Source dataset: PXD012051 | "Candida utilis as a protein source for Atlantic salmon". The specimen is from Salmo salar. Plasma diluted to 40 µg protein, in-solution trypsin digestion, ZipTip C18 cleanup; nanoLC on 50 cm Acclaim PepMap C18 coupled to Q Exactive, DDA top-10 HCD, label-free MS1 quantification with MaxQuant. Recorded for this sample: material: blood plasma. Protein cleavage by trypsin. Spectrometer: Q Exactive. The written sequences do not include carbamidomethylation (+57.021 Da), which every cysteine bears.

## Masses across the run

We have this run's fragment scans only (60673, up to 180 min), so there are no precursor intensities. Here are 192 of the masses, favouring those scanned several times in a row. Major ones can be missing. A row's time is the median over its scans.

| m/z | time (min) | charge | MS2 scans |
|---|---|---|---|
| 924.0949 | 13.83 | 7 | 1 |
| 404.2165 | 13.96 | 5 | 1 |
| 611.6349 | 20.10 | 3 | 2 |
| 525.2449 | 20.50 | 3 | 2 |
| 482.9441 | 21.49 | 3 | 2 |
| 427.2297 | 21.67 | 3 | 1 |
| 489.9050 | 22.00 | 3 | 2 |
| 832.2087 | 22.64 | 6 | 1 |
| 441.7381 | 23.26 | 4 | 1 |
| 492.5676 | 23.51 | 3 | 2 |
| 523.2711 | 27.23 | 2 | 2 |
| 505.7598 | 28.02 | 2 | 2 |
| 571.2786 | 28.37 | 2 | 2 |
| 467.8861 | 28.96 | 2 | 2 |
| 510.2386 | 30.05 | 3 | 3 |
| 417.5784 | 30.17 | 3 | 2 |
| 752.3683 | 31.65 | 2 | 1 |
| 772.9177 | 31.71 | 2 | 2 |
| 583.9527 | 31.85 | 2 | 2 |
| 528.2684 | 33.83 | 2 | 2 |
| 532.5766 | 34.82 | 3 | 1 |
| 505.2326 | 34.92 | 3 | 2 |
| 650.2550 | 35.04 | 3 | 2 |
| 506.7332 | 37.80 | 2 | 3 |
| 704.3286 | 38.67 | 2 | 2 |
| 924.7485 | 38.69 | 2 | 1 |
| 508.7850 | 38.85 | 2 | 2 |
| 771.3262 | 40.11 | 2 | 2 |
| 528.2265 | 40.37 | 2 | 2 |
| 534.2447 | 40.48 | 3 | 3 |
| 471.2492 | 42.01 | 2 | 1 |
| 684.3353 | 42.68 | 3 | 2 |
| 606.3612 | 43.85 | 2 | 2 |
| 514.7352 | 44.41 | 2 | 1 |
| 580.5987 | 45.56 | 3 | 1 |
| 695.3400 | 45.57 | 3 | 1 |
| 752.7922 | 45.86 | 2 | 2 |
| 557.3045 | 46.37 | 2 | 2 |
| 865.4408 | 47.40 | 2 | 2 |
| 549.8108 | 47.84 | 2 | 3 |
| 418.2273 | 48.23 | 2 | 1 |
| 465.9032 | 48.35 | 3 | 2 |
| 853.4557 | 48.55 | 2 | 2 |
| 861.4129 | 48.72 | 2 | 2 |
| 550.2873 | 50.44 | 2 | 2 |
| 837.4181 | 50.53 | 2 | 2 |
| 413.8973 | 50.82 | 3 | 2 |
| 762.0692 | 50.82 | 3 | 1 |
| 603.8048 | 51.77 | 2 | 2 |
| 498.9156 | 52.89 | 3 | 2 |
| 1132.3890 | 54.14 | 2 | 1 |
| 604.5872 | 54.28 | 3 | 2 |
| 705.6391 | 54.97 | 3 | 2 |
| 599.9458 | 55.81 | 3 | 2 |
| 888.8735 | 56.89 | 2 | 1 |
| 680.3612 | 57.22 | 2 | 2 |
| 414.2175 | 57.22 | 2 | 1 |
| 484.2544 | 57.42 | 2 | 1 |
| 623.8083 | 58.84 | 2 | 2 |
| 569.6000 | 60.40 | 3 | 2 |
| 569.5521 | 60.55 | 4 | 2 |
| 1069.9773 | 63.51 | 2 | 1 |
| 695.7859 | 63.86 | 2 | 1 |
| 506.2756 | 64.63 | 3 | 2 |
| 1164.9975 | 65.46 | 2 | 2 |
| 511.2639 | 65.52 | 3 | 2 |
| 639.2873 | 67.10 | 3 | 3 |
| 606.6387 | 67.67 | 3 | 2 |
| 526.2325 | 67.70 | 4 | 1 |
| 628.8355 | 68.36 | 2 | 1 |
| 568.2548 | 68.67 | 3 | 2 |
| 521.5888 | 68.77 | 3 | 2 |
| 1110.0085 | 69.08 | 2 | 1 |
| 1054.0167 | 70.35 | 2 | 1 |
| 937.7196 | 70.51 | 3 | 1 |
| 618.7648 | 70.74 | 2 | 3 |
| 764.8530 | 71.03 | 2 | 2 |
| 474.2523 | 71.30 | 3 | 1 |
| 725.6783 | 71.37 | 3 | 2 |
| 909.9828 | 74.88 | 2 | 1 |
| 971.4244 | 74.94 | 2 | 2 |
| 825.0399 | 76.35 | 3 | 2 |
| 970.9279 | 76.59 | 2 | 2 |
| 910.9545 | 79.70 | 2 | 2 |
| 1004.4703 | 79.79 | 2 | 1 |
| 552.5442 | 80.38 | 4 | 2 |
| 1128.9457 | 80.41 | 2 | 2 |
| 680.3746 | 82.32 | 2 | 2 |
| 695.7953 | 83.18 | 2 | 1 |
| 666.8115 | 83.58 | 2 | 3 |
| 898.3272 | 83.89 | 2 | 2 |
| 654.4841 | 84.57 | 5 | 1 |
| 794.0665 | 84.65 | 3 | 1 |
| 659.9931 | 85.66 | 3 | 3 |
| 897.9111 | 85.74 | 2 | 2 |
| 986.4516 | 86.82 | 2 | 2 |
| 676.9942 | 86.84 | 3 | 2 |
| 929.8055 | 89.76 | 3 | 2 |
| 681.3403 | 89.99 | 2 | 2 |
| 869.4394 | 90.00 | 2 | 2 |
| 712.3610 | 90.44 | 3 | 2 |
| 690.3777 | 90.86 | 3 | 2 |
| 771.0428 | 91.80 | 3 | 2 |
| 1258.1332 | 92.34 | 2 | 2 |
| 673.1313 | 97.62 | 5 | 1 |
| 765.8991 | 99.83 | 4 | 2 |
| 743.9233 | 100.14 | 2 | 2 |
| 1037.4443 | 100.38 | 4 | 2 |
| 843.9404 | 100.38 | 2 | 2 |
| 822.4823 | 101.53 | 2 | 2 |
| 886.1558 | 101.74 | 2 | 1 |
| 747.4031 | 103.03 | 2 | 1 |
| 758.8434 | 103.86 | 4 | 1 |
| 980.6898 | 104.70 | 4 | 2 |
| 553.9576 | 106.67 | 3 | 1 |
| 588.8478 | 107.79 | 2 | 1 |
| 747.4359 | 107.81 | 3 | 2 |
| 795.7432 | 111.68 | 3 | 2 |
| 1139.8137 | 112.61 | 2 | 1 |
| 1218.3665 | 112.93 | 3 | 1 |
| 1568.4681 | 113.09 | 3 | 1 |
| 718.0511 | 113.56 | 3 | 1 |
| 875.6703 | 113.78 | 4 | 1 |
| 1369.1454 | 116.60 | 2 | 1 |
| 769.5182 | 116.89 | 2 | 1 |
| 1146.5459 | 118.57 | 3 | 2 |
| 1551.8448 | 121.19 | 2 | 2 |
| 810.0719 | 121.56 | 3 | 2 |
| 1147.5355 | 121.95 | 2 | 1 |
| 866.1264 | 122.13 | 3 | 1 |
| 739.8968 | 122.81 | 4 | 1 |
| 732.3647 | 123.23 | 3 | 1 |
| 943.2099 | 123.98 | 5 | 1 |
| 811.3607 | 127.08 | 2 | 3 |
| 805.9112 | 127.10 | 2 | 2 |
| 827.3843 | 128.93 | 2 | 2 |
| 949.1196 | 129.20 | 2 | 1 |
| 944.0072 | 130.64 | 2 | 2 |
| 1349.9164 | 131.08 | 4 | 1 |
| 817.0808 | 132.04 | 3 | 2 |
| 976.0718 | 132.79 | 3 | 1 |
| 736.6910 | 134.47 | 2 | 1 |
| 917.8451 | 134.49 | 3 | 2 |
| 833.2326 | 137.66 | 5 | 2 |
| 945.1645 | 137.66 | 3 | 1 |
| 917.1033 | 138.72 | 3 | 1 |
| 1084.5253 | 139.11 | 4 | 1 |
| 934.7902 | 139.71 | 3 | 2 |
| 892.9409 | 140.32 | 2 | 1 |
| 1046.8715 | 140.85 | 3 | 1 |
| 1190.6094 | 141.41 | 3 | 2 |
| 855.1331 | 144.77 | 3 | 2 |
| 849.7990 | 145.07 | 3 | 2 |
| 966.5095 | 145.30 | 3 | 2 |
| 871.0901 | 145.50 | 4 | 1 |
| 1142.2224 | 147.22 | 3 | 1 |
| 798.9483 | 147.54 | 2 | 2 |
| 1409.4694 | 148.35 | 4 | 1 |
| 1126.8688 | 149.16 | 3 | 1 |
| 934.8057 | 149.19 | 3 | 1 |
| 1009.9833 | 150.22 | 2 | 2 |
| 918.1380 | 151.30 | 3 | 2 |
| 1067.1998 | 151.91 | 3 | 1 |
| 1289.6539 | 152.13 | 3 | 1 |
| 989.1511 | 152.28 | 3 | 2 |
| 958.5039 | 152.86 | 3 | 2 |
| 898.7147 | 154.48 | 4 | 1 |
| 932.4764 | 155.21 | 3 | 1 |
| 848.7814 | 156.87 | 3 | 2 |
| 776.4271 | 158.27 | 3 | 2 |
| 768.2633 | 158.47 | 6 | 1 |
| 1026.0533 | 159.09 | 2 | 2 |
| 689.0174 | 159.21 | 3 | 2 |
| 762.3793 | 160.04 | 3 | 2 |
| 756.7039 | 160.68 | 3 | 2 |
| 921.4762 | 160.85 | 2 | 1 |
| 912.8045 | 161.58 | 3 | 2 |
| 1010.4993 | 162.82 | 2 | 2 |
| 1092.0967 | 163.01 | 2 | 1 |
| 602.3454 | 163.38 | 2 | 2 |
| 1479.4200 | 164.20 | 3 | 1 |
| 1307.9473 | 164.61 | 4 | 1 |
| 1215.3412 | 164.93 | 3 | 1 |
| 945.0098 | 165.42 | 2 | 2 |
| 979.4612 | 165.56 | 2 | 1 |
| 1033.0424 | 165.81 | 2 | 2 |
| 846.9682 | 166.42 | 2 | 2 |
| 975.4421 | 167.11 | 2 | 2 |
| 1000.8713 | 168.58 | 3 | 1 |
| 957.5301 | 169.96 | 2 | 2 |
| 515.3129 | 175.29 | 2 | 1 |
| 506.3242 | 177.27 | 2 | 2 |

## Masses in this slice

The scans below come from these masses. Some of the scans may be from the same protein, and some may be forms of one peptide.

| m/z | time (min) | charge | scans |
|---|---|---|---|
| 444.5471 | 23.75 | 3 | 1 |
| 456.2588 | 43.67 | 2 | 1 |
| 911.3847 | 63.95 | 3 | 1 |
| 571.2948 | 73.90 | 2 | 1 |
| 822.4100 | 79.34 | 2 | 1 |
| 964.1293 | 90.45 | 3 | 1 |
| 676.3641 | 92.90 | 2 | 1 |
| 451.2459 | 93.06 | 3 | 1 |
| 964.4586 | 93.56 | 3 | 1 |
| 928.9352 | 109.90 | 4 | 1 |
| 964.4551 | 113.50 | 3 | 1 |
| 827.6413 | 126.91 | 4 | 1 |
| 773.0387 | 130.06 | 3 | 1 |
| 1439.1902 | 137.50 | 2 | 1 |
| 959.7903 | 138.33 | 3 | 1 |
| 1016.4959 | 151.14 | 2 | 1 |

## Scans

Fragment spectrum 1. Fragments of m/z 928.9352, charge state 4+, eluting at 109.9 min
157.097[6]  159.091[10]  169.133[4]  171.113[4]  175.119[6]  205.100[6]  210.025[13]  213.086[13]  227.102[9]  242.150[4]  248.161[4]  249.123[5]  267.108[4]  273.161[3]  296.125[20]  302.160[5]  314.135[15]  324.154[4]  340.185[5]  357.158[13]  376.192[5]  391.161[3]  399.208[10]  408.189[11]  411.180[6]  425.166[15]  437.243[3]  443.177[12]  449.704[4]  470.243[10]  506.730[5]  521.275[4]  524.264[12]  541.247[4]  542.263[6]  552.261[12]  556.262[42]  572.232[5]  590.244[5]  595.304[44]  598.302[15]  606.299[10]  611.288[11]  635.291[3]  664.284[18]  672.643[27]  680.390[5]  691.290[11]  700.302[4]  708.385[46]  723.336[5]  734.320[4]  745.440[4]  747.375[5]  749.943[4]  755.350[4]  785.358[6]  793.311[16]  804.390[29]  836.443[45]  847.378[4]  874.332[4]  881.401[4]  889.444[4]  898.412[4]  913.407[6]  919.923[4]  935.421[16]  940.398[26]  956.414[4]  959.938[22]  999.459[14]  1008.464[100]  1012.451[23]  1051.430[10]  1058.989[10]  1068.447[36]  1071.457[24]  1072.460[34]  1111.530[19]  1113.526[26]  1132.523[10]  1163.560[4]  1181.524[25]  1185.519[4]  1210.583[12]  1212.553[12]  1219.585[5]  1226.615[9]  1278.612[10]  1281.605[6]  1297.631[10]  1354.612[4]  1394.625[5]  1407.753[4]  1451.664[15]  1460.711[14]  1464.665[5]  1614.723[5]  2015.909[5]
Annotated peaks: 175.119: y1 | 357.158: b3 | 376.192: y3 | 470.243: b4 | 598.302: b5 | 664.284: y5 | 793.311: y6 | 898.412: b8 | 940.398: y7 | 1012.451: b9 | 1051.430: y8-NH3 | 1068.447: y8 | 1111.530: b10 | 1181.524: y9 | 1210.583: b11 | 1394.625: y11 | 1451.664: y12 | 1464.665: y26++ | 1614.723: y13
Proposed peptide: CPVIQANDNVVVIGNSEDATYGNVIQFECQSNR at M+2 - 90% or CPVIQANDNVVVIGN[Deamidated]SEDATYGNVIQFECQSNR at M+1 - 5%
From: Complement factor H (LOC106595673, A0ABM3CBC1)

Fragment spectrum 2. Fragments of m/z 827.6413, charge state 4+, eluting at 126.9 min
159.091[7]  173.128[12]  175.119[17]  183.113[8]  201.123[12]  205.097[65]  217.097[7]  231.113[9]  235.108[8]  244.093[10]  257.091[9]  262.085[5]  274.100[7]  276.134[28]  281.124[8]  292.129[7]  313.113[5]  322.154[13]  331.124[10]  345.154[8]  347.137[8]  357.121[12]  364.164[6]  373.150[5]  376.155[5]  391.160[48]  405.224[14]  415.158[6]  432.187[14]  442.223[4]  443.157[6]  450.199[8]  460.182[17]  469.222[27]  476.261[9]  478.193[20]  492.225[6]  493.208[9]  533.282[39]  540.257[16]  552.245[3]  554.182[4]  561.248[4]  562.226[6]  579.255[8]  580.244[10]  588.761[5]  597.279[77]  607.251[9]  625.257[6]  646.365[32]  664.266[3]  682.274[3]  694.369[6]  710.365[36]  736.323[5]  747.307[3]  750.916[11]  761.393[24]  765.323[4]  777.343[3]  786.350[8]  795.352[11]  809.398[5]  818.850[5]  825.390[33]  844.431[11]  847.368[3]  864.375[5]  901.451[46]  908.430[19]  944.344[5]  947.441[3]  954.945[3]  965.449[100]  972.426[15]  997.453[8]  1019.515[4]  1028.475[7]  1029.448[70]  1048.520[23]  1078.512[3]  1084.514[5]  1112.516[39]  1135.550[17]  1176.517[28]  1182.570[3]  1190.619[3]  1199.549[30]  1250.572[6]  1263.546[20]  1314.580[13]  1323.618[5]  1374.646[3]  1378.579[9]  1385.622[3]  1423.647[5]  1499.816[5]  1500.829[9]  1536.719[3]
Annotated peaks: 159.091: Imm-W | 173.128: a2 | 183.113: b2-H2O | 201.123: b2 | 588.761: y10-NH3++ | 597.279: y10++ | 736.323: y6 | 847.368: y7-NH3 | 864.375: y7 | 1048.520: b18-H2O++ | 1078.512: y9 | 1084.514: y18++ | 1176.517: y10-NH3 | 1423.647: y12 | 1536.719: y13
Proposed peptide: VTVTCTSGFWIFFSHLTEDTIQCKEDGK at M+1 - 55%
From: Complement factor H (LOC106595673, A0ABM3CBC1), if the peptide is right

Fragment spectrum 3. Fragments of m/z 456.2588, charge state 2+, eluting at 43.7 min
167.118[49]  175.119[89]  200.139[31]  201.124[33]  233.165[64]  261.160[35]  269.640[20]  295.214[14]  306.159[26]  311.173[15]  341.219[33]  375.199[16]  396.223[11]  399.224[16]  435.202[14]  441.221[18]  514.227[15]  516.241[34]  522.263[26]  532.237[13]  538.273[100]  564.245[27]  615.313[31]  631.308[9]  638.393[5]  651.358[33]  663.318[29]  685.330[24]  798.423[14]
Annotated peaks: 175.119: y1 | 233.165: a2 | 261.160: b2 | 269.640: y4++ | 441.221: y3 | 538.273: y4 | 651.358: y5 | 798.423: y6
Proposed peptide: LFLPHER - 99%
From: Complement factor H (LOC106595673, A0ABM3CBC1)

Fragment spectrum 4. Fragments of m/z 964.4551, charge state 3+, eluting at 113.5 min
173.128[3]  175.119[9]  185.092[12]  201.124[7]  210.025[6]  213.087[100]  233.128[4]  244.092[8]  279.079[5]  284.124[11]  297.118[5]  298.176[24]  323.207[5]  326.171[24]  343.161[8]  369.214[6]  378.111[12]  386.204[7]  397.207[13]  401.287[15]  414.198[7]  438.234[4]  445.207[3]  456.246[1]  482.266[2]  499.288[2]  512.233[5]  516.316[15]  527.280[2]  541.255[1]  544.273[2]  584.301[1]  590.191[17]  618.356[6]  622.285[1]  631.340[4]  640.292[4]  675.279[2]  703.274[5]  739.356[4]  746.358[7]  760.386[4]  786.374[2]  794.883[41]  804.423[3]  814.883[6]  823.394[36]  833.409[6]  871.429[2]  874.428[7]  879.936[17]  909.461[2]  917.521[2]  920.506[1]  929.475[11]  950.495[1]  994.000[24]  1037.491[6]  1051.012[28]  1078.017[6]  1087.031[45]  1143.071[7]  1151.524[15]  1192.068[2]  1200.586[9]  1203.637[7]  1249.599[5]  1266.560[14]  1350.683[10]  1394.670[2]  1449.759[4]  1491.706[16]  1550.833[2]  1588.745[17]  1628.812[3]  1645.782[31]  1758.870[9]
Annotated peaks: 175.119: y1 | 185.092: PD-CO internal | 213.087: PD internal | 244.092: NE internal | 284.124: APD internal | 323.207: PPK internal | 326.171: PDI internal | 343.161: N[Deamidated]GAV internal | 397.207: APDI internal | 401.287: y3 | 438.234: PPKD internal | 499.288: y4-NH3 | 512.233: PDIAN[Deamidated] internal | 516.316: y4 | 631.340: y5 | 746.358: y12++ | 760.386: y6 | 786.374: y13-NH3++ | 794.883: y13++ | 814.883: y14-NH3++ | 823.394: y14++ | 871.429: y15-NH3++ | 874.428: y7 | 879.936: y15++ | 929.475: y16++ | 1037.491: y8 | 1051.012: y19++ | 1078.017: y20-NH3++ | 1143.071: y21++ | 1151.524: y9 | 1192.068: y22-NH3++ | 1200.586: y22++ | 1266.560: y10 | 1491.706: y12 | 1588.745: y13 | 1645.782: y14 | 1758.870: y15
Proposed peptide: CYAPDIAN[Deamidated]GAVIGPPKDNYNEDDILR - 70%
From: Complement factor H (LOC106595673, A0ABM3CBC1), if the peptide is right

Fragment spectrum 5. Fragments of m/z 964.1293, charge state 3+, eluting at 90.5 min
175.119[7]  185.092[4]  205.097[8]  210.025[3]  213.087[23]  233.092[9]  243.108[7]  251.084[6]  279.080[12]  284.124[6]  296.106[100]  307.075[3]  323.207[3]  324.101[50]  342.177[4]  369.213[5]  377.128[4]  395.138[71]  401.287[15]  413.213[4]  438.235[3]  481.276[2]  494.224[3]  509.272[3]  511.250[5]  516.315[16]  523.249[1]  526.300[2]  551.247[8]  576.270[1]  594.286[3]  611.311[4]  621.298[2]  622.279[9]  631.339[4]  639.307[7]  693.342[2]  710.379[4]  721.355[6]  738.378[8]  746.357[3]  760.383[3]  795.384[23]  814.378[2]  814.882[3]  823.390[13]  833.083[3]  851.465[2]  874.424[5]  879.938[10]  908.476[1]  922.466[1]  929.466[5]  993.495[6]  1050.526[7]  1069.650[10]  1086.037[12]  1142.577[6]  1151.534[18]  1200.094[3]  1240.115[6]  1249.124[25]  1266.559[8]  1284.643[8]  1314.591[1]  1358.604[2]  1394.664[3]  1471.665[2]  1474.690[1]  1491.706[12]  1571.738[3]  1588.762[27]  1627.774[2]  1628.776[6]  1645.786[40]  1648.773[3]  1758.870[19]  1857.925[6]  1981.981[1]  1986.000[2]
Annotated peaks: 175.119: y1 | 185.092: PD-CO internal | 213.087: PD internal | 243.108: ANG internal | 284.124: APD internal | 296.106: a2 | 323.207: PPK internal | 324.101: b2 | 342.177: NGAV internal | 377.128: b3-H2O | 395.138: b3 | 401.287: y3 | 438.235: PPKD internal | 511.250: PDIAN internal | 516.315: y4 | 576.270: y9++ | 631.339: y5 | 746.357: y12++ | 760.383: y6 | 814.378: y14-H2O++ | 814.882: y14-NH3++ | 823.390: y14++ | 874.424: y7 | 879.938: y15++ | 929.466: y16++ | 993.495: y18++ | 1050.526: y19++ | 1086.037: y20++ | 1142.577: y21++ | 1151.534: y9 | 1200.094: y22++ | 1240.115: y23-NH3++ | 1266.559: y10 | 1394.664: y11 | 1474.690: y12-NH3 | 1491.706: y12 | 1571.738: y13-NH3 | 1588.762: y13 | 1627.774: y14-H2O | 1645.786: y14 | 1758.870: y15 | 1857.925: y16 | 1986.000: y18
Proposed peptide: CYAPDIANGAVIGPPKDNYNEDDILR - 99%
From: Complement factor H (LOC106595673, A0ABM3CBC1)

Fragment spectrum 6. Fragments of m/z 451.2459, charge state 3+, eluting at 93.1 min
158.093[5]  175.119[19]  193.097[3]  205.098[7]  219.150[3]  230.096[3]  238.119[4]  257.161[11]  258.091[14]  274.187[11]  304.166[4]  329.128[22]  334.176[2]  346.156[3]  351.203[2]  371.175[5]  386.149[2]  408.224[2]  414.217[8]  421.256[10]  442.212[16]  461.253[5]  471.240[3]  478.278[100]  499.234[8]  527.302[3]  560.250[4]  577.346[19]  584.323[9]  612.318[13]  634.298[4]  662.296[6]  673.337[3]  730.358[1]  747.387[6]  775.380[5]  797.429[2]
Annotated peaks: 158.093: y1-NH3 | 175.119: y1 | 205.098: GF internal | 230.096: PC-CO internal | 257.161: y2-NH3 | 258.091: PC internal | 274.187: y2 | 304.166: VGF internal | 329.128: PCA internal | 334.176: IGY internal | 371.175: b3 | 414.217: a4 | 421.256: y3 | 442.212: b4 | 461.253: y4-NH3 | 478.278: y4 | 499.234: PCAIG internal | 577.346: y5 | 584.323: a6 | 612.318: b6 | 662.296: PCAIGY internal | 747.387: a7 | 775.380: b7 | 797.429: y7
Proposed peptide: LPCAIGYVGFVR - 99%
From: Complement factor H (LOC106595673, A0ABM3CBC1)

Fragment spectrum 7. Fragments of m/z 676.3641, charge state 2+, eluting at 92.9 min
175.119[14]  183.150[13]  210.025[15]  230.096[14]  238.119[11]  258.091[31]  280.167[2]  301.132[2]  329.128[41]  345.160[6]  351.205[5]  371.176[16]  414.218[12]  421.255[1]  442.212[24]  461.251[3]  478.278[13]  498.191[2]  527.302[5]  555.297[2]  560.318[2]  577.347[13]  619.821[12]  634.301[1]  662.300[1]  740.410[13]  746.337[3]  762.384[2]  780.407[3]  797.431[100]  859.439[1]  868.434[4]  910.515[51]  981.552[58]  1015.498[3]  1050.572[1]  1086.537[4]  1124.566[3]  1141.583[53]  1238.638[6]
The same neutral mass as scan 6, in a different charge state and at about the same time. Recurring here: that scan's b3, b4, y1, y3, y4, y5 and y7.
Annotated peaks: 175.119: y1 | 183.150: a2 | 230.096: PC-CO internal | 258.091: PC internal | 329.128: PCA internal | 345.160: CAI internal | 371.176: b3 | 414.218: a4 | 421.255: y3 | 442.212: b4 | 461.251: y4-NH3 | 478.278: y4 | 527.302: a5 | 555.297: b5 | 560.318: y5-NH3 | 577.347: y5 | 619.821: y11++ | 662.300: PCAIGY internal | 740.410: y6 | 780.407: y7-NH3 | 797.431: y7 | 910.515: y8 | 981.552: y9 | 1124.566: y10-NH3 | 1141.583: y10 | 1238.638: y11
Proposed peptide: LPCAIGYVGFVR - 99%
From: Complement factor H (LOC106595673, A0ABM3CBC1)

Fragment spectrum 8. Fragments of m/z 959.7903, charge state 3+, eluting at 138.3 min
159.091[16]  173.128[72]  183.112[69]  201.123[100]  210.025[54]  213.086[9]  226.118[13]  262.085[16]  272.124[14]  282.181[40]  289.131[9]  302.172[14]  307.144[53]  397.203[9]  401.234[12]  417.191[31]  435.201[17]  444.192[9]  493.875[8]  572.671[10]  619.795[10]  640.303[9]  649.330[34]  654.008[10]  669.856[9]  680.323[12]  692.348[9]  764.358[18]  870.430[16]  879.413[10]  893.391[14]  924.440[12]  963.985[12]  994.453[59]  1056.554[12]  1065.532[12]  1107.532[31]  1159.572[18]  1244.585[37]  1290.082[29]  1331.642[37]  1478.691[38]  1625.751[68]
Annotated peaks: 159.091: Imm-W | 173.128: a2 | 183.112: b2-H2O | 201.123: b2 | 262.085: TC internal | 282.181: b3-H2O | 289.131: y2-H2O | 302.172: TVT internal | 307.144: y2 | 401.234: b4 | 417.191: y3-H2O | 435.201: y3 | 649.330: y5 | 764.358: y6 | 893.391: y7 | 994.453: y8 | 1107.532: y9 | 1244.585: y10 | 1331.642: y11 | 1478.691: y12 | 1625.751: y13
Proposed peptide: VTVTCTSGFWIFFSHLTEDTIQCK - 99%
From: Complement factor H (LOC106595673, A0ABM3CBC1)

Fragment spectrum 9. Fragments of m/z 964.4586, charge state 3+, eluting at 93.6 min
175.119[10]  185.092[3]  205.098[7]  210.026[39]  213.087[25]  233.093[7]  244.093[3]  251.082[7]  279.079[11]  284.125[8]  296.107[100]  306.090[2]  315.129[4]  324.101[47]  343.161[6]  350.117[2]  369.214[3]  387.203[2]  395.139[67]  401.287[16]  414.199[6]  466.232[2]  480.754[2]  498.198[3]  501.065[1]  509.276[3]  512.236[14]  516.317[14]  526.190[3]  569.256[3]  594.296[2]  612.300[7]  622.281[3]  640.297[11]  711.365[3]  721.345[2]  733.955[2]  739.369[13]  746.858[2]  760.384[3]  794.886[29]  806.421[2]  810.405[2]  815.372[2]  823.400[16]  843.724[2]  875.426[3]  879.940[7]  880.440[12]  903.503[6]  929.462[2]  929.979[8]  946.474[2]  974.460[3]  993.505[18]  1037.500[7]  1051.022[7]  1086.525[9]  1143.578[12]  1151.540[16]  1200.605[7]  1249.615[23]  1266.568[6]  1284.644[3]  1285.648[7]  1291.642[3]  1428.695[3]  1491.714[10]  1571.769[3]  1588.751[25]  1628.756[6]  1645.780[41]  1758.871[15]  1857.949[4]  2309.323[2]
Relative to scan 5, this peptide measures about 0.99 Da heavier. Recurring here: scan 5's y13, y14, y14++, y15, y15++, y16, y16++ and y18++. Moved by the same mass, divided by the ion's charge: that scan's y19++ to 1051.022, y20++ to 1086.525, y22++ to 1200.605.
Annotated peaks: 175.119: y1 | 185.092: PD-CO internal | 213.087: PD internal | 244.093: NE internal | 284.125: APD internal | 296.107: a2 | 306.090: b2-H2O | 315.129: AN[Deamidated]GA internal | 324.101: b2 | 343.161: N[Deamidated]GAV internal | 395.139: b3 | 401.287: y3 | 512.236: PDIAN[Deamidated] internal | 516.317: y4 | 569.256: PDIAN[Deamidated]G internal | 760.384: y6 | 794.886: y13++ | 823.400: y14++ | 879.940: y15++ | 880.440: y15++ iso1 | 929.462: y16++ | 993.505: y18++ | 1037.500: y8 | 1051.022: y19++ | 1086.525: y20++ | 1151.540: y9 | 1200.605: y22++ | 1266.568: y10 | 1284.644: y24++ | 1491.714: y12 | 1588.751: y13 | 1628.756: y14-NH3 | 1645.780: y14 | 1758.871: y15 | 1857.949: y16
Proposed peptide: CYAPDIAN[Deamidated]GAVIGPPKDNYNEDDILR - 99%
From: Complement factor H (LOC106595673, A0ABM3CBC1)

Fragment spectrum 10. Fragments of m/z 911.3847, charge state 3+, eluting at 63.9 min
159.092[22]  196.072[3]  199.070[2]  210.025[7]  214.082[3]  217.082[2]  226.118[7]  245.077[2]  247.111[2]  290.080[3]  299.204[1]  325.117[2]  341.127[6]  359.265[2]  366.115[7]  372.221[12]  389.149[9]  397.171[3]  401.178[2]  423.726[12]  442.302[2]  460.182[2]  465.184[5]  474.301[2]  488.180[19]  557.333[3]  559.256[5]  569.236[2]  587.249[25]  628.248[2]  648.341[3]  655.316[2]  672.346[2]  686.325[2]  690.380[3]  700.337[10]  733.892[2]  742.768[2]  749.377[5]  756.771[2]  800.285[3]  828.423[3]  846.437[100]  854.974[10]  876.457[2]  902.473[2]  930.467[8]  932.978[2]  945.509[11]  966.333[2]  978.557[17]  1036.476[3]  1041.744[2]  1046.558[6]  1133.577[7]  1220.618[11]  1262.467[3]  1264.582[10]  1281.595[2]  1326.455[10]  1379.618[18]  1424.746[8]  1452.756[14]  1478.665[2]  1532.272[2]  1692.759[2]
Annotated peaks: 159.092: Imm-W | 199.070: SE-H2O internal | 214.082: b3-H2O | 217.082: SE internal | 290.080: CE internal | 359.265: y3 | 389.149: CEV internal | 423.726: y7++ | 460.182: GEWS internal | 488.180: PTCE internal | 587.249: PTCEV internal | 648.341: y5 | 700.337: PTCEVI internal | 749.377: y6 | 756.771: b13++ | 800.285: b14++ | 828.423: y7-H2O | 846.437: y7 | 945.509: y8 | 1046.558: y9 | 1133.577: y10 | 1220.618: y11 | 1326.455: b12
Proposed peptide: GSSEM[Oxidation]DCNDKGEWSSTVPTCEVIK - 90%
From: Complement factor H (LOC106595673, A0ABM3CBC1)

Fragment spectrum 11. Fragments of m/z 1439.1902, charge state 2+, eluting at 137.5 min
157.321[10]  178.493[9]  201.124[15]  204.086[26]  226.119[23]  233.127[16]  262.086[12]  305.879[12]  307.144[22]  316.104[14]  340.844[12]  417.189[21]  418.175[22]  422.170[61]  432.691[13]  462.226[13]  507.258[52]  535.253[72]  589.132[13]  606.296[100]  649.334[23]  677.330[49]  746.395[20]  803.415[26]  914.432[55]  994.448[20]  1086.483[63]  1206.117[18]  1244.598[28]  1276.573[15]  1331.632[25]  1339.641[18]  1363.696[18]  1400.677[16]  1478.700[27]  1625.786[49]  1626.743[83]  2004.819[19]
The same neutral mass as scan 8, at another charge. The peaks in common include that scan's b2, y2, y5, y8, y10, y11 and y12.
Annotated peaks: 201.124: b2 | 307.144: y2 | 417.189: y3-H2O | 418.175: y3-NH3 | 649.334: y5 | 994.448: y8 | 1244.598: y10 | 1331.632: y11 | 1478.700: y12
Proposed peptide: VTVTCTSGFWIFFSHLTEDTIQCK - 90%
From: Complement factor H (LOC106595673, A0ABM3CBC1)

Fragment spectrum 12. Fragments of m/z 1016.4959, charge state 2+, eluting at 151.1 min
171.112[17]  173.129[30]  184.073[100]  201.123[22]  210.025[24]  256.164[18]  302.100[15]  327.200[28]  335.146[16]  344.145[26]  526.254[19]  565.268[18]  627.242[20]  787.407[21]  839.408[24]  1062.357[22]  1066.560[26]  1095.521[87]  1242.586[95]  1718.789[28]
Annotated peaks: 173.129: a2 | 201.123: b2 | 335.146: y2 | 344.145: LDD internal | 526.254: b5-H2O | 839.408: y6 | 1095.521: y9 | 1242.586: y10 | 1718.789: y14
Proposed peptide: SILDDFVFGAQVLYECR - 90%
From: Complement factor H (LOC106595673, A0ABM3CBC1)

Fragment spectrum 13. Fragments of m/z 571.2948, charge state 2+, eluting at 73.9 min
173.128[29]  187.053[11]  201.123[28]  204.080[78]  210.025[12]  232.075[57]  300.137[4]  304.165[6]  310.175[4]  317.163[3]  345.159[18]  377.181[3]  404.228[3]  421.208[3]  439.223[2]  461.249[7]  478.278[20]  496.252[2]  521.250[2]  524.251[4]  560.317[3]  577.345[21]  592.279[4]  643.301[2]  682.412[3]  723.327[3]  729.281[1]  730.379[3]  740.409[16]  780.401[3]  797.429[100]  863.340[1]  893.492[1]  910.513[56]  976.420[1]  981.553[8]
Relative to scan 7, this peptide measures about 210.14 Da lighter. The peaks in common include that scan's y4, y5, y6, y7, y8 and y9. Shifted by that mass: scan 7's b4 to 232.075 (b2 here), b5 to 345.159 (b3 here).
Annotated peaks: 204.080: a2 | 232.075: b2 | 304.165: VGF internal | 317.163: a3 | 345.159: b3 | 377.181: GYVG internal | 404.228: y3-NH3 | 461.249: y4-NH3 | 478.278: y4 | 560.317: y5-NH3 | 577.345: y5 | 740.409: y6 | 780.401: y7-NH3 | 797.429: y7 | 893.492: y8-NH3 | 910.513: y8 | 981.553: y9
Proposed peptide: CAIGYVGFVR - 99%
From: Complement factor H (LOC106595673, A0ABM3CBC1)

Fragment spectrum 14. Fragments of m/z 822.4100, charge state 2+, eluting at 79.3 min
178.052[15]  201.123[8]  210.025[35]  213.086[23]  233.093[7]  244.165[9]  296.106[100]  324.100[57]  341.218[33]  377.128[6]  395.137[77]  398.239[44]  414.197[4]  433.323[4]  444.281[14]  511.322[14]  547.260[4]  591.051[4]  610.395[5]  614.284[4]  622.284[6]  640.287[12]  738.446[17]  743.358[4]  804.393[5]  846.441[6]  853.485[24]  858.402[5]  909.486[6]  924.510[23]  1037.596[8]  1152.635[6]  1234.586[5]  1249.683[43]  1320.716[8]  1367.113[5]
Compared with scan 9, this peptide measures about 1247.55 Da lighter. Shared peaks include scan 9's b2 and b3. Shifted by that mass: scan 9's y12 to 244.165 (y2 here), y14 to 398.239 (y4 here), y15 to 511.322 (y5 here), y16 to 610.395 (y6 here).
Annotated peaks: 213.086: PD internal | 244.165: y2 | 296.106: a2 | 324.100: b2 | 341.218: y3 | 377.128: b3-H2O | 395.137: b3 | 398.239: y4 | 511.322: y5 | 610.395: y6 | 738.446: y8 | 853.485: y9 | 924.510: y10 | 1037.596: y11 | 1152.635: y12 | 1249.683: y13 | 1320.716: y14
Proposed peptide: CYAPDIAN[Deamidated]GAVIGPPK - 99%
From: Complement factor H (LOC106595673, A0ABM3CBC1)

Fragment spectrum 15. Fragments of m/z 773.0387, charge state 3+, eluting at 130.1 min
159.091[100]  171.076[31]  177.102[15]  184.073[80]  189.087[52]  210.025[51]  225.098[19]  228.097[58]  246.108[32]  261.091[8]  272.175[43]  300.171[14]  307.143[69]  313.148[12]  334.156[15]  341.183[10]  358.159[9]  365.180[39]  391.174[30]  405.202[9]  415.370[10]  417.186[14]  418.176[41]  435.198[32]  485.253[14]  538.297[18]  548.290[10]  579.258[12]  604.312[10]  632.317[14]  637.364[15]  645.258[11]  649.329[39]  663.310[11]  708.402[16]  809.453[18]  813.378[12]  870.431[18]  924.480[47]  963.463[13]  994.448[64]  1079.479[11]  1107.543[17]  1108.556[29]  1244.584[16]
Compared with scan 8, this peptide measures about 560.25 Da lighter. The peaks in common include that scan's y2, y3, y5, y8, y9 and y10.
Annotated peaks: 159.091: Imm-W | 171.076: b2-H2O | 189.087: b2 | 225.098: SH internal | 228.097: b3-H2O | 246.108: b3 | 272.175: WI-CO internal | 300.171: WI internal | 307.143: y2 | 334.156: FW internal | 391.174: GFW internal | 418.176: y3-NH3 | 435.198: y3 | 485.253: FSHL internal | 548.290: y4 | 579.258: b5 | 632.317: y5-NH3 | 649.329: y5 | 813.378: y13++ | 994.448: y8 | 1107.543: y9 | 1244.584: y10
Proposed peptide: TSGFWIFFSHLTEDTIQCK - 99%
From: Complement factor H (LOC106595673, A0ABM3CBC1)

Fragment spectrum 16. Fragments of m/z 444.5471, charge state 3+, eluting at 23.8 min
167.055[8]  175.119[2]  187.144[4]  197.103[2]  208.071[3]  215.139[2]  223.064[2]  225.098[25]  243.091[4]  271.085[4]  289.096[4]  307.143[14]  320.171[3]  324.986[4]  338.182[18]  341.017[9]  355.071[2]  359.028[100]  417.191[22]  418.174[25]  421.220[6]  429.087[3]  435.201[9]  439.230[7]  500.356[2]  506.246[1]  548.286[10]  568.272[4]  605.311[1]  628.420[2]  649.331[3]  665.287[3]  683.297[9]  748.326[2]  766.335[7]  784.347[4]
Relative to scan 15, this peptide measures about 985.47 Da lighter. The peaks in common include that scan's y2, y3, y4 and y5.
Annotated peaks: 187.144: LT-CO internal | 197.103: a2 | 215.139: LT internal | 225.098: b2 | 289.096: QC internal | 307.143: y2 | 320.171: b3-H2O | 338.182: b3 | 417.191: y3-H2O | 418.174: y3-NH3 | 421.220: b4-H2O | 435.201: y3 | 439.230: b4 | 548.286: y4 | 568.272: b5 | 649.331: y5 | 665.287: b6-H2O | 683.297: b6 | 766.335: b7-H2O | 784.347: b7
Proposed peptide: SHLTEDTIQCK - 99%
From: Complement factor H (LOC106595673, A0ABM3CBC1)

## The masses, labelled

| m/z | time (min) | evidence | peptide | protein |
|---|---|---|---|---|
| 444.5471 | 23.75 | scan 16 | SHLTEDTIQCK | Complement factor H (A0ABM3CBC1) |
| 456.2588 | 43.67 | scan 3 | LFLPHER | Complement factor H (A0ABM3CBC1) |
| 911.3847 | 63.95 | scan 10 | GSSEM[Oxidation]DCNDKGEWSSTVPTCEVIK | Complement factor H (A0ABM3CBC1) |
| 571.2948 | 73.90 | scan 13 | CAIGYVGFVR | Complement factor H (A0ABM3CBC1) |
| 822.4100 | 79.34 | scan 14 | CYAPDIAN[Deamidated]GAVIGPPK | Complement factor H (A0ABM3CBC1) |
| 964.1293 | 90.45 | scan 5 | CYAPDIANGAVIGPPKDNYNEDDILR | Complement factor H (A0ABM3CBC1) |
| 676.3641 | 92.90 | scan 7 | LPCAIGYVGFVR | Complement factor H (A0ABM3CBC1) |
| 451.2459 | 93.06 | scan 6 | LPCAIGYVGFVR | Complement factor H (A0ABM3CBC1) |
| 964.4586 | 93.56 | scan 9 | CYAPDIAN[Deamidated]GAVIGPPKDNYNEDDILR | Complement factor H (A0ABM3CBC1) |
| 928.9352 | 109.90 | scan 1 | CPVIQANDNVVVIGNSEDATYGNVIQFECQSNR at M+2 | Complement factor H (A0ABM3CBC1) |
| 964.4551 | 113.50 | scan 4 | CYAPDIAN[Deamidated]GAVIGPPKDNYNEDDILR (uncertain) | Complement factor H (A0ABM3CBC1), if the peptide is right |
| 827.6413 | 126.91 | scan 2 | VTVTCTSGFWIFFSHLTEDTIQCKEDGK at M+1 (uncertain) | Complement factor H (A0ABM3CBC1), if the peptide is right |
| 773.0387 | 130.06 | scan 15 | TSGFWIFFSHLTEDTIQCK | Complement factor H (A0ABM3CBC1) |
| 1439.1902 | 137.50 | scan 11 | VTVTCTSGFWIFFSHLTEDTIQCK | Complement factor H (A0ABM3CBC1) |
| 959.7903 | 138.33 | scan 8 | VTVTCTSGFWIFFSHLTEDTIQCK | Complement factor H (A0ABM3CBC1) |
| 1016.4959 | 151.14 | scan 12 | SILDDFVFGAQVLYECR | Complement factor H (A0ABM3CBC1) |

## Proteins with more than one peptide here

- Scans 1, 3, 5, 6, 7, 8, 9, 10, 11, 12, 13, 14, 15 and 16: 11 peptides of Complement factor H (LOC106595673, A0ABM3CBC1). These scans cover residues 55-66, 101-117, 148-180, 185-234 and 290-320 of its 825 residues. Scans 2 and 4 may belong here too.